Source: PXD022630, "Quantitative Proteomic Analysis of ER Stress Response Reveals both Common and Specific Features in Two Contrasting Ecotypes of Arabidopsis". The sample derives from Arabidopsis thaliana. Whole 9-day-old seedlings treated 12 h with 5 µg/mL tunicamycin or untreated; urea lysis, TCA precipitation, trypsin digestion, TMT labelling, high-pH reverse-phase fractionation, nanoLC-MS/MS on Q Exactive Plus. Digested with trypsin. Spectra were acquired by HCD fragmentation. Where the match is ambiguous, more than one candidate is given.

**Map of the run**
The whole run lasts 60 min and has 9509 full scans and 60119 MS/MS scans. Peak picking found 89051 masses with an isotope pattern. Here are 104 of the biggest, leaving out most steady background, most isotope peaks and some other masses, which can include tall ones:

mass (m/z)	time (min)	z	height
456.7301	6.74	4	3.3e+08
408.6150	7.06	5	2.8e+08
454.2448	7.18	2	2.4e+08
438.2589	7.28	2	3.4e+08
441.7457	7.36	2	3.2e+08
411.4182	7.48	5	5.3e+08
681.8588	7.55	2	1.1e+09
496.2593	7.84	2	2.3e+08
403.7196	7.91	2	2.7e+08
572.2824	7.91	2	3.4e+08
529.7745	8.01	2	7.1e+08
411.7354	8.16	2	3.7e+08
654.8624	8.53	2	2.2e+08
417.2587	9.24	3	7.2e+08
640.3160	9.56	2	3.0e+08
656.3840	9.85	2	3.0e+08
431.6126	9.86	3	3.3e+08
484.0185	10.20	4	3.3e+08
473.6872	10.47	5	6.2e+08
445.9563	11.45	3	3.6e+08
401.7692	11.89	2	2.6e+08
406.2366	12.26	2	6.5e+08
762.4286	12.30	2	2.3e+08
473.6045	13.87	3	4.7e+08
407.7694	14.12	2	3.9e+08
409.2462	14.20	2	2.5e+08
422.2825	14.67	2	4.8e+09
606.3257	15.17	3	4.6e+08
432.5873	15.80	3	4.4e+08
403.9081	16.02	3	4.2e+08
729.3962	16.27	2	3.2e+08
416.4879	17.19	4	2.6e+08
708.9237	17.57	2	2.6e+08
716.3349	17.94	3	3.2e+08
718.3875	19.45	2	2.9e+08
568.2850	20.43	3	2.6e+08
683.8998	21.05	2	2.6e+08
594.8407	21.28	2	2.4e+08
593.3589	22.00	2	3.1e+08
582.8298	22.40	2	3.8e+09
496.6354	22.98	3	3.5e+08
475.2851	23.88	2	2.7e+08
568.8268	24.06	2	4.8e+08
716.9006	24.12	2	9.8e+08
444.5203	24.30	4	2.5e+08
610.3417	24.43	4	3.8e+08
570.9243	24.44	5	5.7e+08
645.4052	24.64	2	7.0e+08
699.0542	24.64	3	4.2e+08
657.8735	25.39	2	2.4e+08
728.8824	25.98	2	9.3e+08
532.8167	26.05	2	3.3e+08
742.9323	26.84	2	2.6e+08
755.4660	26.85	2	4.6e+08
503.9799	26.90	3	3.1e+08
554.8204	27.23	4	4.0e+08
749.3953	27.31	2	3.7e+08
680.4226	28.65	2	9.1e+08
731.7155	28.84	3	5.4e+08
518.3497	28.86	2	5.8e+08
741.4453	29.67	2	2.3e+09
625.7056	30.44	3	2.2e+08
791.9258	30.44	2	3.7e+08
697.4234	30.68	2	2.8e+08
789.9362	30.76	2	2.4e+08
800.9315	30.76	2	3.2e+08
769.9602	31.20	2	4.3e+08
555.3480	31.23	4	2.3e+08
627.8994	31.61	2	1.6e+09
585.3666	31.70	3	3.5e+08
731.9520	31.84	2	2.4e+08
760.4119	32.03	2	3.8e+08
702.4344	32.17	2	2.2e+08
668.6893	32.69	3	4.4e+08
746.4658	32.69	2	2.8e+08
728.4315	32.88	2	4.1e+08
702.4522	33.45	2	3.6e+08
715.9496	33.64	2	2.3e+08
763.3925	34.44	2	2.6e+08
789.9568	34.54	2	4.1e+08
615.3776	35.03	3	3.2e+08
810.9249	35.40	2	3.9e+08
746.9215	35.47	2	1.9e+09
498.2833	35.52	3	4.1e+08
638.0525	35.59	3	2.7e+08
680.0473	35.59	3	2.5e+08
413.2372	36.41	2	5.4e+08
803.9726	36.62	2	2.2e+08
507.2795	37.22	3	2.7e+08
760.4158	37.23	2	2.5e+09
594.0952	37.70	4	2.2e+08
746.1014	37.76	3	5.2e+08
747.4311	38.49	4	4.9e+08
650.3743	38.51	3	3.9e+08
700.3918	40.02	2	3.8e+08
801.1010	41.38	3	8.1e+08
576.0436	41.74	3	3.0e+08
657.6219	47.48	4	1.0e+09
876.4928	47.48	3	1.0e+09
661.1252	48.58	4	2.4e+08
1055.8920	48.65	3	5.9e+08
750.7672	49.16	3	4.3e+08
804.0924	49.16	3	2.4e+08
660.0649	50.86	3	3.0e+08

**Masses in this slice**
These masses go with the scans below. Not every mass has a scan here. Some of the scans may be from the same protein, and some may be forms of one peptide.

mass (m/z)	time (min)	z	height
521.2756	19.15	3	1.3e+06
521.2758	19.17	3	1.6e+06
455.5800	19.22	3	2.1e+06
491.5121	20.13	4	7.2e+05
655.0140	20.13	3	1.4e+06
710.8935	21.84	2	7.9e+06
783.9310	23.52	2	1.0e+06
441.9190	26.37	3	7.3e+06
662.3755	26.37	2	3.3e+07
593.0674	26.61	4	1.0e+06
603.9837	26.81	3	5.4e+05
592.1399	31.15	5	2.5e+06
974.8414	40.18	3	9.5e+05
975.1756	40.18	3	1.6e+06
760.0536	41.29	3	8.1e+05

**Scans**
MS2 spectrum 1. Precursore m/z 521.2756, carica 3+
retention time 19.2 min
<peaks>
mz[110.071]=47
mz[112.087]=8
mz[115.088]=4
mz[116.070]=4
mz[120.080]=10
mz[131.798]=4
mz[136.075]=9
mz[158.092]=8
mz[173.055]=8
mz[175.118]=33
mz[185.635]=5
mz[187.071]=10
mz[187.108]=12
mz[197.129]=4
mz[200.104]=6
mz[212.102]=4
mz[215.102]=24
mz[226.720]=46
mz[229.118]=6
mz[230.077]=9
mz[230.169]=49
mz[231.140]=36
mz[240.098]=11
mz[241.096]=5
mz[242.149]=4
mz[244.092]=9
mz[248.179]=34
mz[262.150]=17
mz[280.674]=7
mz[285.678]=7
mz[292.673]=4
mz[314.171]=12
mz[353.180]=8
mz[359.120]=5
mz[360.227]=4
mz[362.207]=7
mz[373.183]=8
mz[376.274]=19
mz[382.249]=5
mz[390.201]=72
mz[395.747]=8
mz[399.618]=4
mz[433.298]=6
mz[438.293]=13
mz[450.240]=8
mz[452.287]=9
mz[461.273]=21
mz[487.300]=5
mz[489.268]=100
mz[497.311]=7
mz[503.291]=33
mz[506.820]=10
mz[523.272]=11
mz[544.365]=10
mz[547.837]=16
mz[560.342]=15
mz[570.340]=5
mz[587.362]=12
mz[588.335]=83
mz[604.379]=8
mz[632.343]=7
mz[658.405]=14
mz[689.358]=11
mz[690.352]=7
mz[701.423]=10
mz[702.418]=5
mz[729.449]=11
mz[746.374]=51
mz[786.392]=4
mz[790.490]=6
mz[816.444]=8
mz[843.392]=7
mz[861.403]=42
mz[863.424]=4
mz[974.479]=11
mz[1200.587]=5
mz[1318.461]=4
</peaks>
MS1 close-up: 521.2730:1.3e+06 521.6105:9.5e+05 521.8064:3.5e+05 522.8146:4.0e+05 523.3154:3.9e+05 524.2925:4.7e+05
Assignment: [+229.1629]-C[+57.0215]VVIDGGELQSR - 99%
Source protein: Plastidial pyruvate kinase 3, chloroplastic (PKP3, Q93Z53)
Peaks accounted for:
112.09 imm. R-NH3
158.09 y_1-NH3
173.06 int(DG)
175.12 y_1
187.07 int(GE)
229.12 int(ID)
230.08 int(DGG)
230.17 tag ion
242.15 int(LQ)
244.09 int(GGE)
262.15 y_2
359.12 int(DGGE)
362.21 a_1
373.18 y_3-NH3
390.20 b_1
461.27 a_2
489.27 b_2
503.29 y_4
560.34 a_3
588.34 b_3
632.34 y_5
689.36 y_6
690.35 y_6 13C
701.42 b_4
702.42 b_4 13C
746.37 y_7
816.44 b_5
843.39 y_8-H2O
861.40 y_8
974.48 y_9

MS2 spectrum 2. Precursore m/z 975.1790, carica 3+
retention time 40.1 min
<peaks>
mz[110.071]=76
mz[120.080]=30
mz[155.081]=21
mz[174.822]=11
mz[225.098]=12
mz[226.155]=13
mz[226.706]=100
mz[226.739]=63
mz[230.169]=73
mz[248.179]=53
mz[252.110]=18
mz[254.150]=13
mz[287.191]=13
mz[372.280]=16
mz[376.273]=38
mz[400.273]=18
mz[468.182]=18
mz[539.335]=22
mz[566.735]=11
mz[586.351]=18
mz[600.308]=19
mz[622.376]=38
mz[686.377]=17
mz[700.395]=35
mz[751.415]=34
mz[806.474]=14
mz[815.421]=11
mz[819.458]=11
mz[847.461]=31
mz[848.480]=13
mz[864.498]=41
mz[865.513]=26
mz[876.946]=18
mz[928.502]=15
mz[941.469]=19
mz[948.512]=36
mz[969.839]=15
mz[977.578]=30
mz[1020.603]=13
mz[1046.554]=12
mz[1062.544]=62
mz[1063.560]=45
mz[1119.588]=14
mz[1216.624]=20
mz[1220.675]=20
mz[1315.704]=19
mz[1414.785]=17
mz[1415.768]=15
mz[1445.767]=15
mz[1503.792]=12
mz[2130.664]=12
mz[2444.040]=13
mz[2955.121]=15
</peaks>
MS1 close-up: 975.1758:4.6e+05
Assignment: [+229.1629]-GIWNFTNPGVVSHNEILEM[+15.9949]YK[+229.1629] via the M+1 peak - 99%
Source protein: Trifunctional UDP-glucose 4,6-dehydratase/UDP-4-keto-6-deoxy-D-glucose 3,5-epimerase/UDP-4-keto-L-rhamnose-reductase RHM2 (RHM2, Q9LPG6) (or a close relative)
Peaks accounted for:
110.07 imm. H
120.08 imm. F
230.17 tag ion
254.15 int(PGV)
287.19 b_1
372.28 a_2
376.27 y_1
400.27 b_2
468.18 int(SHNE)
539.34 y_2
586.35 b_3
622.38 y_3-CH4SO
686.38 y_3
700.40 b_4
751.42 y_4-CH4SO
815.42 y_4
819.46 a_5
847.46 b_5
864.50 y_5-CH4SO
865.51 y_5-CH4SO 13C
876.95 b_14++
928.50 y_5
941.47 b_15++
948.51 b_6
977.58 y_6-CH4SO
1062.54 b_7
1063.56 b_7 13C
1216.62 b_9
1220.68 y_8-CH4SO
1315.70 b_10
1414.79 b_11
1415.77 b_11 13C

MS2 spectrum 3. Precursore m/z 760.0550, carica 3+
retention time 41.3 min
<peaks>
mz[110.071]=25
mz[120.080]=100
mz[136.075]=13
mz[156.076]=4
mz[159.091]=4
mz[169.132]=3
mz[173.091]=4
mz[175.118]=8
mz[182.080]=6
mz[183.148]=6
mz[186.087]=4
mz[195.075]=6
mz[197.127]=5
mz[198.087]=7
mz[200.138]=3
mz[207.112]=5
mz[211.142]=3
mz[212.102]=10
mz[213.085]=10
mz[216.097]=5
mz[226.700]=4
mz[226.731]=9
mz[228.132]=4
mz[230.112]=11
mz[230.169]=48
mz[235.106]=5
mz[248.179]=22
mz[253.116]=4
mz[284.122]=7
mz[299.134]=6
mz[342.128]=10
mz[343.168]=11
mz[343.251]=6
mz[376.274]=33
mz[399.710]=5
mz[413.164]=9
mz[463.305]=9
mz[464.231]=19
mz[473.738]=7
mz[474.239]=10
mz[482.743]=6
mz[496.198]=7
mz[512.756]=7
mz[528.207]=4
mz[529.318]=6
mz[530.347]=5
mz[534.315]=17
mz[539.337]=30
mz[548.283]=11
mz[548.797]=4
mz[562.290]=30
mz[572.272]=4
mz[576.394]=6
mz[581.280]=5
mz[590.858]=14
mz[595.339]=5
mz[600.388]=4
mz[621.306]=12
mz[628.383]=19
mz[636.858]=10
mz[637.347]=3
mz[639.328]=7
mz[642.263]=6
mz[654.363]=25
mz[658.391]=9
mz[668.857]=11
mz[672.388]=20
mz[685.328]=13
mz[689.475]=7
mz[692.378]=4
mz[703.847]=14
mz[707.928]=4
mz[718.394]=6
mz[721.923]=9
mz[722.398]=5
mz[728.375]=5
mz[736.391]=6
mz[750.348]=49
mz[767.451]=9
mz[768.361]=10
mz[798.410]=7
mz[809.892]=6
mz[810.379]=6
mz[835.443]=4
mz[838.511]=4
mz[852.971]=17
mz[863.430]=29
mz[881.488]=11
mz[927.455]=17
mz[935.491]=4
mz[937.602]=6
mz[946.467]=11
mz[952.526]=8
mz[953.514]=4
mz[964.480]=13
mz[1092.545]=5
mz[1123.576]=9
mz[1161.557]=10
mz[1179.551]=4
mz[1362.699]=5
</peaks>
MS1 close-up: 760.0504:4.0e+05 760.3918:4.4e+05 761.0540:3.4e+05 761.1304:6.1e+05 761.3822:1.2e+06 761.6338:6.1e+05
Assignment: [+229.1629]-DEFELTQSFANLDYK[+229.1629] - 99%
Source protein: Protein RETARDED ROOT GROWTH-LIKE (RRL, Q9FNB2)
Peaks accounted for:
120.08 imm. F
136.08 imm. Y
230.17 tag ion
376.27 y_1
474.24 b_2
539.34 y_2
621.31 b_3
654.36 y_3
750.35 b_4
767.45 y_4
835.44 a_5
863.43 b_5
881.49 y_5
935.49 y_6-NH3
946.47 b_6-H2O
952.53 y_6
953.51 y_6 13C
964.48 b_6
1092.55 b_7
1161.56 b_8-H2O

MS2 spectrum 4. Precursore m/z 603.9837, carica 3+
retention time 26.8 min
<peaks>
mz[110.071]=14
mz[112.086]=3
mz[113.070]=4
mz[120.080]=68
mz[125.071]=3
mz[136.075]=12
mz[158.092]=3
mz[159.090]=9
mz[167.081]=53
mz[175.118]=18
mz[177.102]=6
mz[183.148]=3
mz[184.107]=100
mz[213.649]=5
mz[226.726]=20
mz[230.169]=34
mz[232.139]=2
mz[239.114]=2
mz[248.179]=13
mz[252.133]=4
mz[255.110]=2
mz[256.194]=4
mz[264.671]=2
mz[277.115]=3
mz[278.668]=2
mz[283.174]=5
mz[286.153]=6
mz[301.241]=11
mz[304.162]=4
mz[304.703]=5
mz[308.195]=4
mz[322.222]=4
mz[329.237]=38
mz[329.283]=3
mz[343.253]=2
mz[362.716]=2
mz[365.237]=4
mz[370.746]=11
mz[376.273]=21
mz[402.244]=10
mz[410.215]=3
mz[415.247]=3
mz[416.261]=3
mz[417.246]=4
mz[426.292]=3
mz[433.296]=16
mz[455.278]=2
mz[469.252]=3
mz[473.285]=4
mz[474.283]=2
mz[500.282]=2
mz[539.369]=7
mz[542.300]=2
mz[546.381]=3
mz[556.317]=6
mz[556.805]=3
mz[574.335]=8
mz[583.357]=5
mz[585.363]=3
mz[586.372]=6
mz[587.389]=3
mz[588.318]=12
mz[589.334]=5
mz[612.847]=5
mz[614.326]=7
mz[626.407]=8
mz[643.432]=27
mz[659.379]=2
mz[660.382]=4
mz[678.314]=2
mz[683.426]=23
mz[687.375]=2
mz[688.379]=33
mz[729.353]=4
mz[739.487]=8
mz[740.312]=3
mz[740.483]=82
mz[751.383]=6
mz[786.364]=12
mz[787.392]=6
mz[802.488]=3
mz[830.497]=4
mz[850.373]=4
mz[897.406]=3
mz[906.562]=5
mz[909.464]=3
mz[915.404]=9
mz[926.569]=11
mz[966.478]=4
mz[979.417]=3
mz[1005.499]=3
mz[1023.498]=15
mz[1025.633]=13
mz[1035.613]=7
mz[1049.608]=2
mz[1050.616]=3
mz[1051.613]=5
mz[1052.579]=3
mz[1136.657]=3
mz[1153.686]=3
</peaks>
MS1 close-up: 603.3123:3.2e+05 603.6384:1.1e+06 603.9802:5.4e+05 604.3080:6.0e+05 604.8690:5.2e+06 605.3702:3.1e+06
Assignment: [+229.1629]-VSGTNVGGGTYWGLGR - 99%
Source protein: Pantothenate kinase 2 (PANK2, Q8L5Y9)
Peaks accounted for:
112.09 imm. R-NH3
136.08 imm. Y
158.09 y_1-NH3
159.09 imm. W
175.12 y_1
230.17 tag ion
232.14 y_2
286.15 y_5-NH3++
301.24 a_1
329.24 b_1
402.24 y_4
455.28 b_3-H2O
473.29 b_3
474.28 b_3 13C
574.34 b_4
588.32 y_5
660.38 a_5
688.38 b_5
751.38 y_6
909.46 y_8
966.48 y_9
1023.50 y_10

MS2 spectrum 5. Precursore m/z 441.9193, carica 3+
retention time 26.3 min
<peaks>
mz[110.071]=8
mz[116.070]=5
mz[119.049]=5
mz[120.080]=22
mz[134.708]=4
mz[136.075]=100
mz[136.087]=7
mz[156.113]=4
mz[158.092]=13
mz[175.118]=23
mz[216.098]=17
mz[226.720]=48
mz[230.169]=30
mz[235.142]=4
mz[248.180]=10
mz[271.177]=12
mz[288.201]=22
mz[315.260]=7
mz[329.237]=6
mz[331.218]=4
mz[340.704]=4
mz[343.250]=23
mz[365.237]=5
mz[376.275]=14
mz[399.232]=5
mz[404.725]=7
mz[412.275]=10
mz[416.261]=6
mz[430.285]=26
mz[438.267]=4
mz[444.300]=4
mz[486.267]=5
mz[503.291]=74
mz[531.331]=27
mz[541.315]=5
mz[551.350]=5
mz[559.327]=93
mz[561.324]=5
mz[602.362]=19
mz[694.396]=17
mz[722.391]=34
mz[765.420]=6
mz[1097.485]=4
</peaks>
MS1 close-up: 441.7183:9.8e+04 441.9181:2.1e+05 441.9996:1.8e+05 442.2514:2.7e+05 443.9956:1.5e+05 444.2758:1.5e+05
Assignment: [+229.1629]-ISEYVSQLR - 99%
Source protein: Ferritin-3, chloroplastic (FER3, Q9LYN2)
Peaks accounted for:
136.08 imm. Y
158.09 y_1-NH3
175.12 y_1
216.10 int(SQ)
230.17 tag ion
271.18 y_2-NH3
288.20 y_2
315.26 a_1
343.25 b_1
399.23 y_3-NH3
412.28 b_2-H2O
416.26 y_3
430.29 b_2
486.27 y_4-NH3
503.29 y_4
531.33 a_3
541.32 b_3-H2O
559.33 b_3
602.36 y_5
694.40 a_4
722.39 b_4
765.42 y_6

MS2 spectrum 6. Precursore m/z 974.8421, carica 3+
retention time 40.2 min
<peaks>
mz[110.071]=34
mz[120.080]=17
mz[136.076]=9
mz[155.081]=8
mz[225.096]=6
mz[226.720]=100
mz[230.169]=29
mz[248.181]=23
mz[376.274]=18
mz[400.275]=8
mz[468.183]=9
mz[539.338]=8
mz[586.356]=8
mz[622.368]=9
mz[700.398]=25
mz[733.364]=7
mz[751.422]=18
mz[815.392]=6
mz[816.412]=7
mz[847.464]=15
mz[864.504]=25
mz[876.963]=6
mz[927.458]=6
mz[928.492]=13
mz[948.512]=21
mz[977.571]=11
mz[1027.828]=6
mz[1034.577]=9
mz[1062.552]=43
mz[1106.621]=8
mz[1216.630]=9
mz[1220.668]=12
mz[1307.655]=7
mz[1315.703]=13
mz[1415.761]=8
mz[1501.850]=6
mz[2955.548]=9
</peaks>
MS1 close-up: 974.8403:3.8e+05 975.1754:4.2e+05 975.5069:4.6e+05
Assignment: [+229.1629]-GIWNFTNPGVVSHNEILEM[+15.9949]YK[+229.1629] - 99%
Source protein: Trifunctional UDP-glucose 4,6-dehydratase/UDP-4-keto-6-deoxy-D-glucose 3,5-epimerase/UDP-4-keto-L-rhamnose-reductase RHM2 (RHM2, Q9LPG6) (or a close relative)
Peaks accounted for:
110.07 imm. H
120.08 imm. F
136.08 imm. Y
155.08 int(PG)
225.10 int(SH)
230.17 tag ion
376.27 y_1
400.28 b_2
468.18 int(SHNE)
539.34 y_2
586.36 b_3
622.37 y_3-CH4SO
700.40 b_4
751.42 y_4-CH4SO
847.46 b_5
864.50 y_5-CH4SO
876.96 b_14++
928.49 y_5
948.51 b_6
1062.55 b_7
1106.62 y_7-CH4SO
1216.63 b_9
1220.67 y_8-CH4SO
1315.70 b_10

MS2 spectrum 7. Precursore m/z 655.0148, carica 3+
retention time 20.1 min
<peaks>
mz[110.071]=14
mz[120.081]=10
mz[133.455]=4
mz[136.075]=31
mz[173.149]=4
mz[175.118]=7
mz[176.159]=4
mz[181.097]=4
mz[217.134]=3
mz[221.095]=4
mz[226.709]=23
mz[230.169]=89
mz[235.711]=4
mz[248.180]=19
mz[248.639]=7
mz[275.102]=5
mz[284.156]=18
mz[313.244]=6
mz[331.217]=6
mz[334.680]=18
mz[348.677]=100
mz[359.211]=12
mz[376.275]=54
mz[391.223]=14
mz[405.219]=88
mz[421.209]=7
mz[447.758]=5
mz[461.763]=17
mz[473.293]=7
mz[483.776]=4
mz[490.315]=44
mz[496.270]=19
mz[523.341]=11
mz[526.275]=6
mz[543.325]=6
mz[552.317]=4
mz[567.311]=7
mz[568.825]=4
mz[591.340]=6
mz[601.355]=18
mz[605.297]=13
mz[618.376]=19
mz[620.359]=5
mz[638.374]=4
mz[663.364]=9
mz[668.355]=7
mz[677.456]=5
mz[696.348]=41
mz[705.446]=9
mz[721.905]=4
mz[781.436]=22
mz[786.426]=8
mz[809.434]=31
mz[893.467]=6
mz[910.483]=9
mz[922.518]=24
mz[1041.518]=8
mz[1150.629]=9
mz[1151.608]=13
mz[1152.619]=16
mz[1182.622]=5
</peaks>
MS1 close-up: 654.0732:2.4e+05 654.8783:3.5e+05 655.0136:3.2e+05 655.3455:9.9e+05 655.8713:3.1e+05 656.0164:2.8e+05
Assignment: [+229.1629]-EHAELLMEYQNK[+229.1629] - 99%
Source protein: Ferritin-3, chloroplastic (FER3, Q9LYN2)
Peaks accounted for:
110.07 imm. H
136.08 imm. Y
230.17 tag ion
248.64 b_2++
284.16 b_3++
331.22 a_1
348.68 b_4++
359.21 b_1
376.28 y_1
391.22 y_4++
405.22 b_5++
461.76 b_6++
473.29 y_2-NH3
490.32 y_2
496.27 b_2
567.31 b_3
601.36 y_3-NH3
618.38 y_3
668.36 a_4
696.35 b_4
781.44 y_4
809.43 b_5
893.47 y_5-NH3
910.48 y_5
922.52 b_6
1041.52 y_6

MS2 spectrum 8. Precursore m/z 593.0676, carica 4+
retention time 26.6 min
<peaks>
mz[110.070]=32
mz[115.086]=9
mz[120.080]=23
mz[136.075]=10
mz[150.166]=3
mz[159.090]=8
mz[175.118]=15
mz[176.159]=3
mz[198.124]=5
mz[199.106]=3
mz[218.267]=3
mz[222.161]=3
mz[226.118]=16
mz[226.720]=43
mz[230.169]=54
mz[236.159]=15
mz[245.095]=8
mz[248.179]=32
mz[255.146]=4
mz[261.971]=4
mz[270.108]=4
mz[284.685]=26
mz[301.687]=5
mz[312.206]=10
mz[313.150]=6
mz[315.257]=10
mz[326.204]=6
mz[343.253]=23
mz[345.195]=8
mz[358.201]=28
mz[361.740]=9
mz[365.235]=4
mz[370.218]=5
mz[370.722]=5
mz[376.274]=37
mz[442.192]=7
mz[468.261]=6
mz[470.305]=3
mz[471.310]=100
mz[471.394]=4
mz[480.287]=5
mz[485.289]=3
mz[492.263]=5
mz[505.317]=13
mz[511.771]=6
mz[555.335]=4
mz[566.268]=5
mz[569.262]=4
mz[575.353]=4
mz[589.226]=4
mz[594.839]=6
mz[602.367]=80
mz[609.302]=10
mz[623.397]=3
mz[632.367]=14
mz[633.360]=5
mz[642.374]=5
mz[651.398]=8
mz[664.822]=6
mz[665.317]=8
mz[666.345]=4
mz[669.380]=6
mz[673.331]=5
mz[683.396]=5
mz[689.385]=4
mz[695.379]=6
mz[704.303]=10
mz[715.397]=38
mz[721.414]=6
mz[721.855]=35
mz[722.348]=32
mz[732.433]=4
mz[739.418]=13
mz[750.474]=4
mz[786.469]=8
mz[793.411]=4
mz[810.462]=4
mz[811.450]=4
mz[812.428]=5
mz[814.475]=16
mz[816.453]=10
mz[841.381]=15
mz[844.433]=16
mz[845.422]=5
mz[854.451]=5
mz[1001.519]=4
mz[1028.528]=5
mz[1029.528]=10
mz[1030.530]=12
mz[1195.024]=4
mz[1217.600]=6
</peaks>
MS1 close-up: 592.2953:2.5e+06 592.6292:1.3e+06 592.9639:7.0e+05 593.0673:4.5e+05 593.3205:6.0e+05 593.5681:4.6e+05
Assignment: [+229.1629]-LQPM[+15.9949]VLPQSEFDHPEK[+229.1629] - 99%
Source protein: Ferritin-3, chloroplastic (FER3, Q9LYN2)
Peaks accounted for:
110.07 imm. H
120.08 imm. F
198.12 int(QP-CO)
226.12 int(QP)
230.17 tag ion
245.10 int(PM[+15.9949])
301.69 y_3++
313.15 int(PQS)
315.26 a_1
343.25 b_1
370.22 y_4++
376.27 y_1
442.19 int(PQSE)
471.31 b_2
492.26 y_6-H2O++
505.32 y_2
602.37 y_3
609.30 y_8++
651.40 b_4-CH4SO
664.82 y_9-NH3++
665.32 y_9-NH3++ 13C
673.33 y_9++
715.40 b_4
721.41 y_4-H2O
721.86 y_10++
722.35 y_10++ 13C
739.42 y_4
750.47 b_5-CH4SO
786.47 a_5
814.48 b_5
854.45 y_5
1001.52 y_6
1217.60 y_8

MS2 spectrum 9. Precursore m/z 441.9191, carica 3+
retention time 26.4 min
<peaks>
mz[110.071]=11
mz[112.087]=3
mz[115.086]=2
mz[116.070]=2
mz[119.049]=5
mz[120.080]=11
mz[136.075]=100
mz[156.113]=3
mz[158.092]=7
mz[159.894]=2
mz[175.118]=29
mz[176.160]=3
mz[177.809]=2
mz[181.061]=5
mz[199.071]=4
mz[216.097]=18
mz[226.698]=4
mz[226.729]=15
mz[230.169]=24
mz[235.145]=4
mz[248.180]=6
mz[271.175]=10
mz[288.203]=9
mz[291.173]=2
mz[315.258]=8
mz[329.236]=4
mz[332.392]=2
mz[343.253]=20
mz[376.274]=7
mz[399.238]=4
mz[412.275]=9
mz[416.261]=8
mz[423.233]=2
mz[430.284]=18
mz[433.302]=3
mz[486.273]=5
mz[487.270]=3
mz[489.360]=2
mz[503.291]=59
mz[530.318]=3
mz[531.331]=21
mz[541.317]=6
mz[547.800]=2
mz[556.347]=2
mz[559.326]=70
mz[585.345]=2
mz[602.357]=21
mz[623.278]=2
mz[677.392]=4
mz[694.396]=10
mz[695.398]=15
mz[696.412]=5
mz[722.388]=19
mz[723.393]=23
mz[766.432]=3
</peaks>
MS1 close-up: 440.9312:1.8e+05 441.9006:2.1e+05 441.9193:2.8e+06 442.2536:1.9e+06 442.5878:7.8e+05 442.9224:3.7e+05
The same precursor as scan 5 and at about the same time. Recurring here: that scan's b_2, b_3, b_4, y_1, y_2, y_3, y_4 and y_5.
Assignment: [+229.1629]-ISEYVSQLR - 99%
Source protein: Ferritin-3, chloroplastic (FER3, Q9LYN2)
Peaks accounted for:
112.09 imm. R-NH3
136.08 imm. Y
158.09 y_1-NH3
175.12 y_1
216.10 int(SQ)
230.17 tag ion
271.18 y_2-NH3
288.20 y_2
315.26 a_1
343.25 b_1
399.24 y_3-NH3
412.28 b_2-H2O
416.26 y_3
430.28 b_2
503.29 y_4
531.33 a_3
541.32 b_3-H2O
559.33 b_3
602.36 y_5
694.40 a_4
722.39 b_4

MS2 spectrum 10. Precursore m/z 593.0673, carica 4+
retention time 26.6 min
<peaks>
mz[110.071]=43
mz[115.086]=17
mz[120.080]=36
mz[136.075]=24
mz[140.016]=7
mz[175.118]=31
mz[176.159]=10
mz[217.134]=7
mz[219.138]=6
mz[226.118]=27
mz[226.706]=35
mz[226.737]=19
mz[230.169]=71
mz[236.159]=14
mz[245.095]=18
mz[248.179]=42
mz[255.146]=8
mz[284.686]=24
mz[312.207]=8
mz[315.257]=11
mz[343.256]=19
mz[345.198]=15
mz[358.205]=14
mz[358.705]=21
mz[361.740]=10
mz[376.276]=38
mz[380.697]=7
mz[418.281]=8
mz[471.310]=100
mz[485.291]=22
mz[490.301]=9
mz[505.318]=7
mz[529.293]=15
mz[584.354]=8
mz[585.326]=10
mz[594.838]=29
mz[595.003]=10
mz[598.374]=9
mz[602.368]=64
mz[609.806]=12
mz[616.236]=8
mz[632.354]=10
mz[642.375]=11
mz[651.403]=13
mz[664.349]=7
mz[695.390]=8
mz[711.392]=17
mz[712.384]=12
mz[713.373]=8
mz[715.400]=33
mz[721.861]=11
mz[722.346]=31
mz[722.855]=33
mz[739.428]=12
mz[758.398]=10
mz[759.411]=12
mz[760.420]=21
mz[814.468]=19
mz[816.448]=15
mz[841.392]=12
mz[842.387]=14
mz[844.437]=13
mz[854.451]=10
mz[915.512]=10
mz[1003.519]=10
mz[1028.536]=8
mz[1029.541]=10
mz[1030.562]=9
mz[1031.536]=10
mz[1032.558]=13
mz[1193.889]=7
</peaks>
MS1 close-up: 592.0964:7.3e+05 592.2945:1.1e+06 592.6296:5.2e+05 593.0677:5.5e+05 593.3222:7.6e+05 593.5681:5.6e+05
The same precursor as scan 8 and at about the same time. Recurring here: scan 8's b_4, b_5, y_1, y_2, y_3, y_4, y_5 and y_10++.
Assignment: [+229.1629]-LQPM[+15.9949]VLPQSEFDHPEK[+229.1629] - 99%
Source protein: Ferritin-3, chloroplastic (FER3, Q9LYN2)
Peaks accounted for:
110.07 imm. H
120.08 imm. F
230.17 tag ion
315.26 a_1
343.26 b_1
376.28 y_1
471.31 b_2
505.32 y_2
584.35 y_3-H2O
602.37 y_3
651.40 b_4-CH4SO
715.40 b_4
721.86 y_10++
739.43 y_4
814.47 b_5
854.45 y_5

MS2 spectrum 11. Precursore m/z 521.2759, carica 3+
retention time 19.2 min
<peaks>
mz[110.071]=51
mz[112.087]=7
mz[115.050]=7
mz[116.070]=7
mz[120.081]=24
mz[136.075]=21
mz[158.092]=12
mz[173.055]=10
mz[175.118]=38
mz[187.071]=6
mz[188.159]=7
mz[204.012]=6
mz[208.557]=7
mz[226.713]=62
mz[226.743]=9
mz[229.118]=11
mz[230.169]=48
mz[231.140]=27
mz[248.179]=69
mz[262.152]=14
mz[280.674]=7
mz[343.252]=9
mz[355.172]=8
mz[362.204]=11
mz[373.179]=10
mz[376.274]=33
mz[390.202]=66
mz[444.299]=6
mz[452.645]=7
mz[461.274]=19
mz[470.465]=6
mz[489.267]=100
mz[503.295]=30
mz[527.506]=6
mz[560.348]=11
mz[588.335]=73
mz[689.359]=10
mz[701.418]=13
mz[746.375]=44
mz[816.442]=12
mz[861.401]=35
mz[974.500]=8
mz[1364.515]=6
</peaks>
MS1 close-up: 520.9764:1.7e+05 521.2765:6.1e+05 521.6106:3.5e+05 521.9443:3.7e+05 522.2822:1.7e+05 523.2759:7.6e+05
Same precursor as scan 1 and at about the same time. Recurring here: that scan's b_5, y_1, y_2, y_4, y_6, y_7, y_8 and y_9.
Assignment: [+229.1629]-C[+57.0215]VVIDGGELQSR - 99%
Source protein: Plastidial pyruvate kinase 3, chloroplastic (PKP3, Q93Z53)
Peaks accounted for:
112.09 imm. R-NH3
115.05 int(GG)
158.09 y_1-NH3
173.06 int(DG)
175.12 y_1
187.07 int(GE)
229.12 int(ID)
230.17 tag ion
262.15 y_2
362.20 a_1
373.18 y_3-NH3
390.20 b_1
461.27 a_2
489.27 b_2
503.30 y_4
560.35 a_3
588.34 b_3
689.36 y_6
701.42 b_4
746.38 y_7
816.44 b_5
861.40 y_8
974.50 y_9

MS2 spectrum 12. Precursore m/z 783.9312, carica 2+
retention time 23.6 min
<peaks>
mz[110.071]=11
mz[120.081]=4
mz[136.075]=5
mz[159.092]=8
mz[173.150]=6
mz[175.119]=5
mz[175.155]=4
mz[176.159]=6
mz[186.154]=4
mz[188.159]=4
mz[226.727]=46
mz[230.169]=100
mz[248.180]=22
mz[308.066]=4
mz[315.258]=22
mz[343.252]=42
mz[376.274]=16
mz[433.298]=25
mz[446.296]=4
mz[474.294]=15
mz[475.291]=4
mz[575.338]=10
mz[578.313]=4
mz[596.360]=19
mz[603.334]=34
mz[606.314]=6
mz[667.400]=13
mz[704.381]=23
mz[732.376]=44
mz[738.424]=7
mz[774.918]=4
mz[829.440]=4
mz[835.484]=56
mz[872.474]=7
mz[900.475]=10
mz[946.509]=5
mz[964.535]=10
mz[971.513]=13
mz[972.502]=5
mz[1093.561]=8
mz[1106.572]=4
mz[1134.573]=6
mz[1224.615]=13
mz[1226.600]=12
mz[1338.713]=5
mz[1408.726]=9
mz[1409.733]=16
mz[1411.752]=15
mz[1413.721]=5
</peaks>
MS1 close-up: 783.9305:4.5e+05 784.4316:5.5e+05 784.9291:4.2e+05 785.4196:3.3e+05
Assignment: [+229.1629]-LMEEPAAYGK[+229.1629] - 99%
Source protein: Pantothenate kinase 2 (PANK2, Q8L5Y9)
Peaks accounted for:
136.08 imm. Y
230.17 tag ion
315.26 a_1
343.25 b_1
376.27 y_1
433.30 y_2
446.30 a_2
474.29 b_2
475.29 b_2 13C
575.34 a_3
596.36 y_3
603.33 b_3
667.40 y_4
704.38 a_4
732.38 b_4
738.42 y_5
774.92 parent-H2O++
829.44 b_5
835.48 y_6
872.47 a_6
900.48 b_6
946.51 y_7-H2O
964.54 y_7
971.51 b_7
972.50 b_7 13C
1093.56 y_8
1106.57 a_8
1134.57 b_8
1224.62 y_9

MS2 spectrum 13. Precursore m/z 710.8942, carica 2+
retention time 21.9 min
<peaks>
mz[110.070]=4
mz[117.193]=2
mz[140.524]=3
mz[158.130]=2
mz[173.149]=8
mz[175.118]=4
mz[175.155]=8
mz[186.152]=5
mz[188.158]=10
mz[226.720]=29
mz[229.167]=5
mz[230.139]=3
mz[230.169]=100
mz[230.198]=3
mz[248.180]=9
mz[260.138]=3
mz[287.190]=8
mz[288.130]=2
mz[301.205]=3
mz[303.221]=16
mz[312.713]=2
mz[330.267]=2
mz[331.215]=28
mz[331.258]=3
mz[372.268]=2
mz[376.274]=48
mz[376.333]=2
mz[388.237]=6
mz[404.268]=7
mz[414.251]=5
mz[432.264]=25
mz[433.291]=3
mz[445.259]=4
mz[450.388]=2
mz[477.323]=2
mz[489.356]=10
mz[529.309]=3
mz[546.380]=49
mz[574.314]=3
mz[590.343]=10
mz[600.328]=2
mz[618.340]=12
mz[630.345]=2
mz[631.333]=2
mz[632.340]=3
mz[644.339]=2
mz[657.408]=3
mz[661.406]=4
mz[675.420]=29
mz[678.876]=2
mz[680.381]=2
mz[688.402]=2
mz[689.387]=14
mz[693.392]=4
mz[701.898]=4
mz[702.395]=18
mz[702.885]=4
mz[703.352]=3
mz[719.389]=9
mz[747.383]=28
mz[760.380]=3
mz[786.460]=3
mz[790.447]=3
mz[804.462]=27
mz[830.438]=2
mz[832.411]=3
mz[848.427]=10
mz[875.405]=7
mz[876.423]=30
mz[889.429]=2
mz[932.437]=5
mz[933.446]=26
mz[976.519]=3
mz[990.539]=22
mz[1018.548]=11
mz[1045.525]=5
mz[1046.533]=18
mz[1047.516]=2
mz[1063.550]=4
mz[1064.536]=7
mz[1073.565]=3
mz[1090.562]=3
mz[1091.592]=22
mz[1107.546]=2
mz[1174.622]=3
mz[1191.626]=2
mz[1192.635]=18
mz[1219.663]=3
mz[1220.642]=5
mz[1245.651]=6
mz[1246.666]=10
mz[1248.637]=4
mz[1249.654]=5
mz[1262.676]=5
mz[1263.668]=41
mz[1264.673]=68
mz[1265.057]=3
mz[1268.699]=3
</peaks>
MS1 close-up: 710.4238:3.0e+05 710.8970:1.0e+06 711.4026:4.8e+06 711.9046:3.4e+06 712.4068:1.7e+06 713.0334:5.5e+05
Assignment: [+229.1629]-TNWEDGLK[+229.1629] - 99%
Source protein: Trifunctional UDP-glucose 4,6-dehydratase/UDP-4-keto-6-deoxy-D-glucose 3,5-epimerase/UDP-4-keto-L-rhamnose-reductase RHM2 (RHM2, Q9LPG6)
Peaks accounted for:
230.17 tag ion
303.22 a_1
331.22 b_1
376.27 y_1
445.26 b_2
489.36 y_2
546.38 y_3
631.33 b_3
661.41 y_4
760.38 b_4
790.45 y_5
875.41 b_5
932.44 b_6
976.52 y_6
1045.53 b_7
1090.56 y_7
Probably mixed in: [+229.1629]-TTWEEGLK[+229.1629] [z=2] - b_2 432.26, b_3 618.34, y_4 675.42, b_4 747.38, y_5 804.46, b_5 876.42, b_6 933.45, y_6 990.54, b_7 1046.53, y_7 1091.59

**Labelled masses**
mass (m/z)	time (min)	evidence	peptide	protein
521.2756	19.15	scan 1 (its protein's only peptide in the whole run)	[+229.1629]-C[+57.0215]VVIDGGELQSR	PKP3 (rests on one peptide)
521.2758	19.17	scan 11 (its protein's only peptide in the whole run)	[+229.1629]-C[+57.0215]VVIDGGELQSR	PKP3 (rests on one peptide)
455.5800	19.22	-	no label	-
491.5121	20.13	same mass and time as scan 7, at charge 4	[+229.1629]-EHAELLMEYQNK[+229.1629]	FER3
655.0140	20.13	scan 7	[+229.1629]-EHAELLMEYQNK[+229.1629]	FER3
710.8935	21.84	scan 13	[+229.1629]-TNWEDGLK[+229.1629]	RHM2
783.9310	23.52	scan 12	[+229.1629]-LMEEPAAYGK[+229.1629]	PANK2
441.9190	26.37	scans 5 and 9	[+229.1629]-ISEYVSQLR	FER3
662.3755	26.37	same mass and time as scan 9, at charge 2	[+229.1629]-ISEYVSQLR	FER3
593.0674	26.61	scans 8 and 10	[+229.1629]-LQPM[+15.9949]VLPQSEFDHPEK[+229.1629]	FER3
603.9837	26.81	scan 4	[+229.1629]-VSGTNVGGGTYWGLGR	PANK2
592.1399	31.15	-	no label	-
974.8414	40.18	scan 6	[+229.1629]-GIWNFTNPGVVSHNEILEM[+15.9949]YK[+229.1629]	RHM2 (or a close relative)
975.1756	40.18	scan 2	[+229.1629]-GIWNFTNPGVVSHNEILEM[+15.9949]YK[+229.1629] via the M+1 peak	RHM2 (or a close relative)
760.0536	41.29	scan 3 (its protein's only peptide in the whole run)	[+229.1629]-DEFELTQSFANLDYK[+229.1629]	RRL (rests on one peptide)

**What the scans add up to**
- Scans 2, 6 and 13: 2 peptides of Trifunctional UDP-glucose 4,6-dehydratase/UDP-4-keto-6-deoxy-D-glucose 3,5-epimerase/UDP-4-keto-L-rhamnose-reductase RHM2 (RHM2, Q9LPG6). These scans cover residues 308-315 and 587-607 of its 667 residues. 1 of the peptides could also come from a close relative.
- Scans 4 and 12: 2 peptides of Pantothenate kinase 2 (PANK2, Q8L5Y9). These scans cover residues 264-279 and 593-602 of its 901 residues.
- Scans 5, 7, 8, 9 and 10: 3 peptides of Ferritin-3, chloroplastic (FER3, Q9LYN2). These scans cover residues 143-154, 161-176 and 231-239 of its 259 residues.